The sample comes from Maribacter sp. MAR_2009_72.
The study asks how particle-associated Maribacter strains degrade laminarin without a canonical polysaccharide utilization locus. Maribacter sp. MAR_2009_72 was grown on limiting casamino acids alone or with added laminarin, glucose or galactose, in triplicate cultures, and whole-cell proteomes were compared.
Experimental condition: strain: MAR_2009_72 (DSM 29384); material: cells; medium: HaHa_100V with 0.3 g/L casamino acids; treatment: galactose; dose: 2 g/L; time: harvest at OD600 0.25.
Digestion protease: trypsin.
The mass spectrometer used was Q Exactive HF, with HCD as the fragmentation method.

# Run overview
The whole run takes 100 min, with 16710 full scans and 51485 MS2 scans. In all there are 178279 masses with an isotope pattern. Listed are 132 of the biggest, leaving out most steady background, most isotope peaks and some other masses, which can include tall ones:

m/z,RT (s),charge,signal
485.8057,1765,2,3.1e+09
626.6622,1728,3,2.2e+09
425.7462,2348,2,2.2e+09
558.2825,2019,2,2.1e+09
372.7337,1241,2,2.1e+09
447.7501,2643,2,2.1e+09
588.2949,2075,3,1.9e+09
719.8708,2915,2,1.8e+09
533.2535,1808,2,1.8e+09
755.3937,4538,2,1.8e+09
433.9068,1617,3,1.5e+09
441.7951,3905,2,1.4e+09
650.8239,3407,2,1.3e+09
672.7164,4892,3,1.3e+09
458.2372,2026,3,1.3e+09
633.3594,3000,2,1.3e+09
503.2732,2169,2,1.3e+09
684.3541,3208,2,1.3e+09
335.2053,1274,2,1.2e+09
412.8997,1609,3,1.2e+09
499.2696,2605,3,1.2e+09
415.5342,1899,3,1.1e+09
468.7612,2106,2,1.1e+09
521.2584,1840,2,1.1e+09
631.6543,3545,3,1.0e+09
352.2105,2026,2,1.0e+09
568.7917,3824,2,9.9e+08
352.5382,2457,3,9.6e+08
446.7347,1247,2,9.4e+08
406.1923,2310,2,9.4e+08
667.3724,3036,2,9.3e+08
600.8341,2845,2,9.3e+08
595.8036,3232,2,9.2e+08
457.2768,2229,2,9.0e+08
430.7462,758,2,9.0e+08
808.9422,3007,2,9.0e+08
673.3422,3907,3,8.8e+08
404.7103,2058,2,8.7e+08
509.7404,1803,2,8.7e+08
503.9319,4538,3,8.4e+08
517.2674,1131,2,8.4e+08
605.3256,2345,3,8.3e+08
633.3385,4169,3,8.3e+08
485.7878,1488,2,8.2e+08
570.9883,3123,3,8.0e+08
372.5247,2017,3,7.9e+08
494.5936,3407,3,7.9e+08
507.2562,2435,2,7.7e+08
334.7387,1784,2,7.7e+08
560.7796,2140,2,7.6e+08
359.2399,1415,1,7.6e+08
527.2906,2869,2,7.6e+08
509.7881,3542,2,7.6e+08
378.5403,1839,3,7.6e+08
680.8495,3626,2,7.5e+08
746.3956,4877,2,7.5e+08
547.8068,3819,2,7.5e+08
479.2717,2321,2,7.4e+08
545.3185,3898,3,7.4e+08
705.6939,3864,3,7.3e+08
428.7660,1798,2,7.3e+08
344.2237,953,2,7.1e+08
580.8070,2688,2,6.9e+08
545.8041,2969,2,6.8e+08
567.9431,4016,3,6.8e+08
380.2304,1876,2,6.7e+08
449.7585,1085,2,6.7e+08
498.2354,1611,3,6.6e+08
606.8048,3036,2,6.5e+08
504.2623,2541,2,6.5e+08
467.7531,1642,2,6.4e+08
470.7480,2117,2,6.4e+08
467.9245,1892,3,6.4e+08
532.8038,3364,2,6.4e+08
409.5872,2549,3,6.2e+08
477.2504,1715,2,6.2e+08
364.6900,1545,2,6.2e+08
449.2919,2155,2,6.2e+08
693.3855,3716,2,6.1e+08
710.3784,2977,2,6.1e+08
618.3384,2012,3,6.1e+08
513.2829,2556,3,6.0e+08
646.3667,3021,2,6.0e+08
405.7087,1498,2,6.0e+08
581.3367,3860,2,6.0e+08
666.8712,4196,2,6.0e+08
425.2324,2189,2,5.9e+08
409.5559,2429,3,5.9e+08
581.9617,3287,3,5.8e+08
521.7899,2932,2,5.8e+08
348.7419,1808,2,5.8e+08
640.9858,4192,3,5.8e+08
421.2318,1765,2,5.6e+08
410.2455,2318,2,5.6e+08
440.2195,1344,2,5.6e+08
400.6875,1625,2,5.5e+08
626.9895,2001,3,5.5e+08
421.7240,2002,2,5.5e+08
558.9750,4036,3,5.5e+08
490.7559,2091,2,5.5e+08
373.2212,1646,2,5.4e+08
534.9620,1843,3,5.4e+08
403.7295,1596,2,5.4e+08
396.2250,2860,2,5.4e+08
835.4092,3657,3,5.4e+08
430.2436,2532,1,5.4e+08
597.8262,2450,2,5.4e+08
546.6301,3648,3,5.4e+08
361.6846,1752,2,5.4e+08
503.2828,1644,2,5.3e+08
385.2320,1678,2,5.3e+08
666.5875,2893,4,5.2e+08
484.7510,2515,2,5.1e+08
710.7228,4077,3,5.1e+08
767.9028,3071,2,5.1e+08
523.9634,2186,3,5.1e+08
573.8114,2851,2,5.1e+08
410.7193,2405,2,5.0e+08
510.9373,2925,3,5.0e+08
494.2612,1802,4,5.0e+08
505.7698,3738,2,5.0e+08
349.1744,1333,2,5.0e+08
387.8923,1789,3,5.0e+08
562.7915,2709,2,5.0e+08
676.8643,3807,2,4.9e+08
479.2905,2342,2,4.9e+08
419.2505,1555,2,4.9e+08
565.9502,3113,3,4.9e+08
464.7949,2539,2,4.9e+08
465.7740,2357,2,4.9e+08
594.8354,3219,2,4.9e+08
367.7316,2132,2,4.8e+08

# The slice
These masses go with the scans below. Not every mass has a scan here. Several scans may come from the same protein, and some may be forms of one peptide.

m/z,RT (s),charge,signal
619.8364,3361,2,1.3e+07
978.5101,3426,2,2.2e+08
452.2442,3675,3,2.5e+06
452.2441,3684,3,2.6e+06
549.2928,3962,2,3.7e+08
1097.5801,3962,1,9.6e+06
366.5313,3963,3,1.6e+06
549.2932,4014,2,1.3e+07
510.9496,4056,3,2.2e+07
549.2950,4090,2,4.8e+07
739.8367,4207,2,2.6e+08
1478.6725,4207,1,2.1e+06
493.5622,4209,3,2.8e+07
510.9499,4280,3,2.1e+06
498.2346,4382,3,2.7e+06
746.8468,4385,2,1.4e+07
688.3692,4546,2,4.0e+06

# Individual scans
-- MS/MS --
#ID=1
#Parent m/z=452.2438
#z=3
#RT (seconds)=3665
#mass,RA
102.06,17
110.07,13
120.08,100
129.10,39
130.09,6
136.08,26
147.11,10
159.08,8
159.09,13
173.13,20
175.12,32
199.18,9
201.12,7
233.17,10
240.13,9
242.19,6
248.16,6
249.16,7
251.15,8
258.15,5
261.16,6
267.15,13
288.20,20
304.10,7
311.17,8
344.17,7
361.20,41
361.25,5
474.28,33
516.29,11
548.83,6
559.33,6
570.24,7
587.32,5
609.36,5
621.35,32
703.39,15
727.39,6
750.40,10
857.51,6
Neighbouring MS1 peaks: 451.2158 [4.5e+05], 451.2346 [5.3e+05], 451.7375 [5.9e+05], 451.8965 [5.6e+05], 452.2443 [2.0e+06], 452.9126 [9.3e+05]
Hits: {"EKYLAEFIWR": 0.99}
Protein: TonB-linked outer membrane protein, SusC/RagA family (SAMN05192540_1382, A0A1H4LQY5, Maribacter dokdonensis)
Assignments:
m/z 175.12: y1
m/z 361.20: y2
m/z 474.28: y3
m/z 621.35: y4
m/z 750.40: y5
m/z 258.15: b2
m/z 344.17: y2-NH3
m/z 240.13: b2-H2O
m/z 587.32: b5-H2O
m/z 102.06: a1
m/z 233.17: internal FI-CO
m/z 261.16: internal FI
m/z 120.08: immonium F
m/z 136.08: immonium Y
m/z 159.09: immonium W

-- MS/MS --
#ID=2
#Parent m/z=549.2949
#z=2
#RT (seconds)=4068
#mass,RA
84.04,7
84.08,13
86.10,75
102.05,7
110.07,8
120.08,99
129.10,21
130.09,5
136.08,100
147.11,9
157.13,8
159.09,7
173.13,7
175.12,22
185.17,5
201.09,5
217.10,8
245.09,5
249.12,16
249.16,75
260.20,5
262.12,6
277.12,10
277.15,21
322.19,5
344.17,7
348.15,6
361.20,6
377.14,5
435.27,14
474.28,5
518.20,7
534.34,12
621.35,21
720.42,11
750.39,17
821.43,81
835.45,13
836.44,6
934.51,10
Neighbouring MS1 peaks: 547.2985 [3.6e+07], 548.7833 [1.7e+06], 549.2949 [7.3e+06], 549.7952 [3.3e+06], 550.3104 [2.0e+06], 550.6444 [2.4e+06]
Relative to scan 1, the neutral mass is about 257.13 Da lighter. The peaks in common include scan 1's y1, y2, y3, y4 and y5.
Hits: {"YLAEFIWR": 0.99}
Protein: TonB-linked outer membrane protein, SusC/RagA family (SAMN05192540_1382, A0A1H4LQY5, Maribacter dokdonensis)
Assignments:
m/z 175.12: y1
m/z 361.20: y2
m/z 474.28: y3
m/z 621.35: y4
m/z 750.39: y5
m/z 821.43: y6
m/z 934.51: y7
m/z 277.15: b2
m/z 344.17: y2-NH3
m/z 249.16: a2
m/z 201.09: internal AE
m/z 249.12: internal EF-CO
m/z 277.12: internal EF
m/z 348.15: internal AEF
m/z 84.04: immonium E-H2O
m/z 86.10: immonium L/I
m/z 102.05: immonium E
m/z 120.08: immonium F
m/z 136.08: immonium Y
m/z 159.09: immonium W

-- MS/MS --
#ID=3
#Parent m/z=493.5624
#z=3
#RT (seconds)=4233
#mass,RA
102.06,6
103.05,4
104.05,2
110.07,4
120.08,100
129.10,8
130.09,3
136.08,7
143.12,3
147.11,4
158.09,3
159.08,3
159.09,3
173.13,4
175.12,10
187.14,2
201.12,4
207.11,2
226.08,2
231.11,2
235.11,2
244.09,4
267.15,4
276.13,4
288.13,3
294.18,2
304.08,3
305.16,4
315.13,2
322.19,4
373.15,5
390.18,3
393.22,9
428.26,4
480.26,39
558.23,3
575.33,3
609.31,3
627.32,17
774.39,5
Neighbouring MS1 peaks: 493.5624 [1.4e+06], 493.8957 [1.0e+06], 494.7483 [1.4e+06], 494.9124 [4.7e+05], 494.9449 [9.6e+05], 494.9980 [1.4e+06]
Hits: {"ENFQGEFFSAFR": 0.99}
Protein: TonB-linked outer membrane protein, SusC/RagA family (SAMN05192540_1382, A0A1H4LQY5, Maribacter dokdonensis)
Assignments:
m/z 175.12: y1
m/z 322.19: y2
m/z 393.22: y3
m/z 480.26: y4
m/z 627.32: y5
m/z 774.39: y6
m/z 244.09: b2
m/z 158.09: y1-NH3
m/z 305.16: y2-NH3
m/z 609.31: y5-H2O
m/z 226.08: b2-H2O
m/z 373.15: b3-H2O
m/z 558.23: b5-H2O
m/z 102.06: a1
m/z 159.08: internal SA
m/z 207.11: internal FS-CO
m/z 235.11: internal FS
m/z 276.13: internal FQ
m/z 315.13: internal QGE
m/z 390.18: internal NFQ
m/z 120.08: immonium F

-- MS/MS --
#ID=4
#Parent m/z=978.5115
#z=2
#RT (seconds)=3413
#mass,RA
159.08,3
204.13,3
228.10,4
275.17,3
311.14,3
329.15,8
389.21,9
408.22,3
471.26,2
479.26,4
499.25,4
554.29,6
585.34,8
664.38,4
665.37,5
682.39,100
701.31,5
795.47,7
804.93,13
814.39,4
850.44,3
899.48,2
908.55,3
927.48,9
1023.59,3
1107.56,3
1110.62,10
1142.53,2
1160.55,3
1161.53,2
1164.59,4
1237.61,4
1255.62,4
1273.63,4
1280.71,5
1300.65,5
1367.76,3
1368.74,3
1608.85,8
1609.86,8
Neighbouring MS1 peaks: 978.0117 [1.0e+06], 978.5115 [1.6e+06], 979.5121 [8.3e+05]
Hits: {"TGSTPGSSGISDLLPPVNAGK selected as M+1": 0.99}
Protein: TonB-linked outer membrane protein, SusC/RagA family (SAMN05192540_1382, A0A1H4LQY5, Maribacter dokdonensis)
Assignments:
m/z 204.13: y2
m/z 275.17: y3
m/z 389.21: y4
m/z 585.34: y6
m/z 682.39: y7
m/z 795.47: y8
m/z 908.55: y9
m/z 1023.59: y10
m/z 1110.62: y11
m/z 1280.71: y13
m/z 1367.76: y14
m/z 1608.85: y17
m/z 804.93: y17^2+
m/z 927.48: y20^2+
m/z 159.08: b2
m/z 1160.55: b13
m/z 1273.63: b14
m/z 471.26: y5-NH3
m/z 228.10: b3-H2O
m/z 329.15: b4-H2O
m/z 1142.53: b13-H2O
m/z 1255.62: b14-H2O
m/z 408.22: internal PPVN
m/z 479.26: internal PPVNA
m/z 499.25: internal PGSSGI
m/z 1609.86: y17 isotope

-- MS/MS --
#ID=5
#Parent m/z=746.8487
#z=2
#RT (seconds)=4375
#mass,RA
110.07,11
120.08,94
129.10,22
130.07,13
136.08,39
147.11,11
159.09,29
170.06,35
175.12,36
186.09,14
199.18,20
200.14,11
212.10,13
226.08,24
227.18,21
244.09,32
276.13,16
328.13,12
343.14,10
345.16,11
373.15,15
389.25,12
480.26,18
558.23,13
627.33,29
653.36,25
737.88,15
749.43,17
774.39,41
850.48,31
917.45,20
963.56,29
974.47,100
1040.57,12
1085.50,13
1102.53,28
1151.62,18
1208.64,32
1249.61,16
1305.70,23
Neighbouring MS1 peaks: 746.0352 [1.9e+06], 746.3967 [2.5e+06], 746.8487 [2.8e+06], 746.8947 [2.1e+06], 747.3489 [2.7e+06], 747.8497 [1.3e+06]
Compared with scan 3, the neutral mass is about 14.02 Da heavier. The peaks in common include scan 3's b2, y1, y4, y5 and y6.
Hits: {"ENFQGE[+14.0157]FFSAFR": 0.90}
Protein: TonB-linked outer membrane protein, SusC/RagA family (SAMN05192540_1382, A0A1H4LQY5, Maribacter dokdonensis)
Assignments:
m/z 175.12: y1
m/z 480.26: y4
m/z 627.33: y5
m/z 774.39: y6
m/z 917.45: y7
m/z 974.47: y8
m/z 1102.53: y9
m/z 1249.61: y10
m/z 244.09: b2
m/z 1085.50: y9-NH3
m/z 226.08: b2-H2O
m/z 373.15: b3-H2O
m/z 558.23: b5-H2O
m/z 186.09: internal QG
m/z 276.13: internal FQ
m/z 120.08: immonium F

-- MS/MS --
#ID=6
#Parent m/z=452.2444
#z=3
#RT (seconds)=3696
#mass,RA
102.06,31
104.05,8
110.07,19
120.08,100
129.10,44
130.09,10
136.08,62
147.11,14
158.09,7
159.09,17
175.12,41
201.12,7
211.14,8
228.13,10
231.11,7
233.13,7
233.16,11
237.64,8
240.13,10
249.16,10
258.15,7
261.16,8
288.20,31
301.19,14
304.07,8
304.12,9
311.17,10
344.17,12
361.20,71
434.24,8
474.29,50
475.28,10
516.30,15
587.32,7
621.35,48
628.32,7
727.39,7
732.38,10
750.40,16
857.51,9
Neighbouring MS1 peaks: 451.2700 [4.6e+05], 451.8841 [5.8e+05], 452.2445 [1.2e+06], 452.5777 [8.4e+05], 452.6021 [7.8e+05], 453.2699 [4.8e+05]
Same precursor as scan 1. The peaks in common include that scan's b2, y1, y2, y3, y4 and y5.
Hits: {"EKYLAEFIWR": 0.98}
Protein: TonB-linked outer membrane protein, SusC/RagA family (SAMN05192540_1382, A0A1H4LQY5, Maribacter dokdonensis)
Assignments:
m/z 175.12: y1
m/z 361.20: y2
m/z 474.29: y3
m/z 237.64: y3^2+
m/z 621.35: y4
m/z 311.17: y4^2+
m/z 750.40: y5
m/z 258.15: b2
m/z 158.09: y1-NH3
m/z 344.17: y2-NH3
m/z 732.38: y5-H2O
m/z 240.13: b2-H2O
m/z 587.32: b5-H2O
m/z 102.06: a1
m/z 233.16: internal FI-CO
m/z 261.16: internal FI
m/z 120.08: immonium F
m/z 136.08: immonium Y
m/z 159.09: immonium W

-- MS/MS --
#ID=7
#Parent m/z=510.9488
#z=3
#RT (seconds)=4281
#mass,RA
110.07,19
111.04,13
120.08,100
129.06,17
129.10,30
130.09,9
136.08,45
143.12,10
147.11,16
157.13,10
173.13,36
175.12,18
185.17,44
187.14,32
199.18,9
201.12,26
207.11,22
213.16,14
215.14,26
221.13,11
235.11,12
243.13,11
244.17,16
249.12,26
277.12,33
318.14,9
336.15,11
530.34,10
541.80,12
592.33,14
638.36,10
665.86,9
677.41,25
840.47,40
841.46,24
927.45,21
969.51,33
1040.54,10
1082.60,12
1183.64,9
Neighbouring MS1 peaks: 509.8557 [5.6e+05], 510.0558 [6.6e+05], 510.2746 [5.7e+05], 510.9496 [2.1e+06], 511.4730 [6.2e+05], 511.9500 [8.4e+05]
Hits: {"LSFTLEYFLNKR": 0.99}
Protein: TonB-linked outer membrane protein, SusC/RagA family (SAMN05192540_1382, A0A1H4LQY5, Maribacter dokdonensis)
Assignments:
m/z 175.12: y1
m/z 530.34: y4
m/z 677.41: y5
m/z 840.47: y6
m/z 969.51: y7
m/z 1082.60: y8
m/z 541.80: y8^2+
m/z 1183.64: y9
m/z 592.33: y9^2+
m/z 665.86: y10^2+
m/z 201.12: b2
m/z 173.13: a2
m/z 187.14: internal TL-CO
m/z 207.11: internal SF-CO
m/z 215.14: internal TL
m/z 221.13: internal FT-CO
m/z 235.11: internal SF
m/z 243.13: internal LE
m/z 249.12: internal FT
m/z 318.14: internal SFT-H2O
m/z 336.15: internal SFT
m/z 120.08: immonium F
m/z 136.08: immonium Y

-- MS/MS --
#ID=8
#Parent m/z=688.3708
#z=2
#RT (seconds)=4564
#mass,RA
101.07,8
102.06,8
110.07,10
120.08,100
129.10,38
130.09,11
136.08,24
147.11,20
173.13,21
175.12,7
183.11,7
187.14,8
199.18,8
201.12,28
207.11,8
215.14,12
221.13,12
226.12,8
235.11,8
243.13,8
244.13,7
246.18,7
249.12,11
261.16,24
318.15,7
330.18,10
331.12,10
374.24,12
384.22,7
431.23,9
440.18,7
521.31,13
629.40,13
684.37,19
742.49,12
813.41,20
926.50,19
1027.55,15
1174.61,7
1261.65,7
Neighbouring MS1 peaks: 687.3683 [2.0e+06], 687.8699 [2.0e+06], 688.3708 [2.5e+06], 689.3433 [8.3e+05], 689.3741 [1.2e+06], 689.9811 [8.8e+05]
Hits: {"LSFTLEYFLNK selected as M+1": 0.99}
Protein: TonB-linked outer membrane protein, SusC/RagA family (SAMN05192540_1382, A0A1H4LQY5, Maribacter dokdonensis)
Assignments:
m/z 147.11: y1
m/z 261.16: y2
m/z 374.24: y3
m/z 521.31: y4
m/z 684.37: y5
m/z 813.41: y6
m/z 926.50: y7
m/z 1027.55: y8
m/z 1174.61: y9
m/z 1261.65: y10
m/z 201.12: b2
m/z 129.10: y1-H2O
m/z 130.09: y1-NH3
m/z 244.13: y2-NH3
m/z 183.11: b2-H2O
m/z 330.18: b3-H2O
m/z 431.23: b4-H2O
m/z 173.13: a2
m/z 187.14: internal TL-CO
m/z 207.11: internal SF-CO
m/z 215.14: internal TL
m/z 221.13: internal FT-CO
m/z 235.11: internal SF
m/z 243.13: internal LE
m/z 249.12: internal FT
m/z 440.18: internal EYF
m/z 102.06: immonium E
m/z 120.08: immonium F
m/z 136.08: immonium Y

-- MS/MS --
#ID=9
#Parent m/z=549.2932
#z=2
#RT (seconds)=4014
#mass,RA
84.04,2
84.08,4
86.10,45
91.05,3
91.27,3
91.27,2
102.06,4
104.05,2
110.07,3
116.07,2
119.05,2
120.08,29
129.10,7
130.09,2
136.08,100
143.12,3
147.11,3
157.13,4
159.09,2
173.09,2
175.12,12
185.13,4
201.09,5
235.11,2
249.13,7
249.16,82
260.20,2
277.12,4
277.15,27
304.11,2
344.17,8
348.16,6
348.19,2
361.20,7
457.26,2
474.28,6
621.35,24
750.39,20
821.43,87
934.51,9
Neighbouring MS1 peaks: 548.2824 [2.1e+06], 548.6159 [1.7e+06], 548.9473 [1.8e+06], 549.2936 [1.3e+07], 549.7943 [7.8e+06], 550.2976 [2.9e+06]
The same precursor as scan 2. The peaks in common include scan 2's b2, y1, y2, y3, y4, y5, y6 and y7.
Hits: {"YLAEFIWR": 0.99}
Protein: TonB-linked outer membrane protein, SusC/RagA family (SAMN05192540_1382, A0A1H4LQY5, Maribacter dokdonensis)
Assignments:
m/z 175.12: y1
m/z 361.20: y2
m/z 474.28: y3
m/z 621.35: y4
m/z 750.39: y5
m/z 821.43: y6
m/z 934.51: y7
m/z 277.15: b2
m/z 348.19: b3
m/z 344.17: y2-NH3
m/z 457.26: y3-NH3
m/z 249.16: a2
m/z 157.13: internal LA-CO
m/z 173.09: internal AE-CO
m/z 185.13: internal LA
m/z 201.09: internal AE
m/z 249.13: internal EF-CO
m/z 277.12: internal EF
m/z 348.16: internal AEF
m/z 84.04: immonium E-H2O
m/z 86.10: immonium L/I
m/z 102.06: immonium E
m/z 120.08: immonium F
m/z 136.08: immonium Y
m/z 159.09: immonium W

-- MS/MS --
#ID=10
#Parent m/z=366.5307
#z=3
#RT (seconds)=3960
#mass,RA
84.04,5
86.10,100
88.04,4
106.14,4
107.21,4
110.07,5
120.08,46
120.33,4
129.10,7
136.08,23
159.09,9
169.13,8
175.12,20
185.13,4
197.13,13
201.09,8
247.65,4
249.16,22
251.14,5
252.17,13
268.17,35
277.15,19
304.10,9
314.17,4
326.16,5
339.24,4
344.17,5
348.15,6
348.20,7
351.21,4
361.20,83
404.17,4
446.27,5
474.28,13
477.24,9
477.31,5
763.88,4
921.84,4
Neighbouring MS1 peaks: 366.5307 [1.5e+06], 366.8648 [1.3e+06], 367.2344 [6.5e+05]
The same neutral mass as scan 9, in a different charge state. Recurring here: that scan's b2, b3, y1, y2 and y3.
Hits: {"YLAEFIWR": 0.99}
Protein: TonB-linked outer membrane protein, SusC/RagA family (SAMN05192540_1382, A0A1H4LQY5, Maribacter dokdonensis)
Assignments:
m/z 175.12: y1
m/z 361.20: y2
m/z 474.28: y3
m/z 277.15: b2
m/z 348.20: b3
m/z 477.24: b4
m/z 344.17: y2-NH3
m/z 249.16: a2
m/z 185.13: internal LA
m/z 201.09: internal AE
m/z 314.17: internal LAE
m/z 348.15: internal AEF
m/z 84.04: immonium E-H2O
m/z 86.10: immonium L/I
m/z 120.08: immonium F
m/z 136.08: immonium Y
m/z 159.09: immonium W

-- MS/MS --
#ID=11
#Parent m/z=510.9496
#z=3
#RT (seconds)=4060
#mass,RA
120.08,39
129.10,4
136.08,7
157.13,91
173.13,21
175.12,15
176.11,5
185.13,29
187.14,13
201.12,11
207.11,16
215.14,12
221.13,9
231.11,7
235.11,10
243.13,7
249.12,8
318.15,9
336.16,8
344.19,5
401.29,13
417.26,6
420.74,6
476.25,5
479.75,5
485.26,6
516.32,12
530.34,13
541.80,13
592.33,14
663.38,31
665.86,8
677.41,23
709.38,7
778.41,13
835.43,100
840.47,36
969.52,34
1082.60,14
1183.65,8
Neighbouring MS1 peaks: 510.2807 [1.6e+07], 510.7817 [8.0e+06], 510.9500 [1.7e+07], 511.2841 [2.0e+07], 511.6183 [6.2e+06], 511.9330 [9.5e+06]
Same precursor as scan 7, but 4 min earlier. Recurring here: scan 7's y5, y6, y7, y8, y8^2+, y9, y9^2+ and y10^2+.
Hits: {"LSFTLEYFLNKR": 0.99}
Protein: TonB-linked outer membrane protein, SusC/RagA family (SAMN05192540_1382, A0A1H4LQY5, Maribacter dokdonensis)
Assignments:
m/z 175.12: y1
m/z 417.26: y3
m/z 530.34: y4
m/z 677.41: y5
m/z 840.47: y6
m/z 420.74: y6^2+
m/z 969.52: y7
m/z 485.26: y7^2+
m/z 1082.60: y8
m/z 541.80: y8^2+
m/z 1183.65: y9
m/z 592.33: y9^2+
m/z 665.86: y10^2+
m/z 709.38: y11^2+
m/z 201.12: b2
m/z 476.25: y7-H2O^2+
m/z 173.13: a2
m/z 187.14: internal TL-CO
m/z 207.11: internal SF-CO
m/z 215.14: internal TL
m/z 221.13: internal FT-CO
m/z 231.11: internal FT-H2O
m/z 235.11: internal SF
m/z 243.13: internal LE
m/z 249.12: internal FT
m/z 318.15: internal SFT-H2O
m/z 336.16: internal SFT
m/z 120.08: immonium F
m/z 136.08: immonium Y

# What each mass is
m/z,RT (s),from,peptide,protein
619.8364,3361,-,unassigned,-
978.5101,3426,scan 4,TGSTPGSSGISDLLPPVNAGK selected as M+1,"TonB-linked outer membrane protein, SusC/RagA family (A0A1H4LQY5)"
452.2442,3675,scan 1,EKYLAEFIWR,"TonB-linked outer membrane protein, SusC/RagA family (A0A1H4LQY5)"
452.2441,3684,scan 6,EKYLAEFIWR,"TonB-linked outer membrane protein, SusC/RagA family (A0A1H4LQY5)"
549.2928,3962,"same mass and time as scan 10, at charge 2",YLAEFIWR,"TonB-linked outer membrane protein, SusC/RagA family (A0A1H4LQY5)"
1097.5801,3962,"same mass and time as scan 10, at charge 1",YLAEFIWR,"TonB-linked outer membrane protein, SusC/RagA family (A0A1H4LQY5)"
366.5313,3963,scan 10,YLAEFIWR,"TonB-linked outer membrane protein, SusC/RagA family (A0A1H4LQY5)"
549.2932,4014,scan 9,YLAEFIWR,"TonB-linked outer membrane protein, SusC/RagA family (A0A1H4LQY5)"
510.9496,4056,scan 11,LSFTLEYFLNKR,"TonB-linked outer membrane protein, SusC/RagA family (A0A1H4LQY5)"
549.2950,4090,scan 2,YLAEFIWR,"TonB-linked outer membrane protein, SusC/RagA family (A0A1H4LQY5)"
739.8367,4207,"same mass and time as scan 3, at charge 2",ENFQGEFFSAFR,"TonB-linked outer membrane protein, SusC/RagA family (A0A1H4LQY5)"
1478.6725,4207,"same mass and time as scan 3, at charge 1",ENFQGEFFSAFR,"TonB-linked outer membrane protein, SusC/RagA family (A0A1H4LQY5)"
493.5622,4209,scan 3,ENFQGEFFSAFR,"TonB-linked outer membrane protein, SusC/RagA family (A0A1H4LQY5)"
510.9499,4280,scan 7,LSFTLEYFLNKR,"TonB-linked outer membrane protein, SusC/RagA family (A0A1H4LQY5)"
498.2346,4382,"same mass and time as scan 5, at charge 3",ENFQGE[+14.0157]FFSAFR,"TonB-linked outer membrane protein, SusC/RagA family (A0A1H4LQY5)"
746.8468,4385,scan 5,ENFQGE[+14.0157]FFSAFR,"TonB-linked outer membrane protein, SusC/RagA family (A0A1H4LQY5)"
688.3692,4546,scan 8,LSFTLEYFLNK selected as M+1,"TonB-linked outer membrane protein, SusC/RagA family (A0A1H4LQY5)"

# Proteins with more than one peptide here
- Scans 1, 2, 3, 4, 5, 6, 7, 8, 9, 10 and 11: 6 peptides of TonB-linked outer membrane protein, SusC/RagA family (SAMN05192540_1382, A0A1H4LQY5, Maribacter dokdonensis). These scans cover residues 585-596, 639-648, 771-782 and 790-810 of its 1083 residues.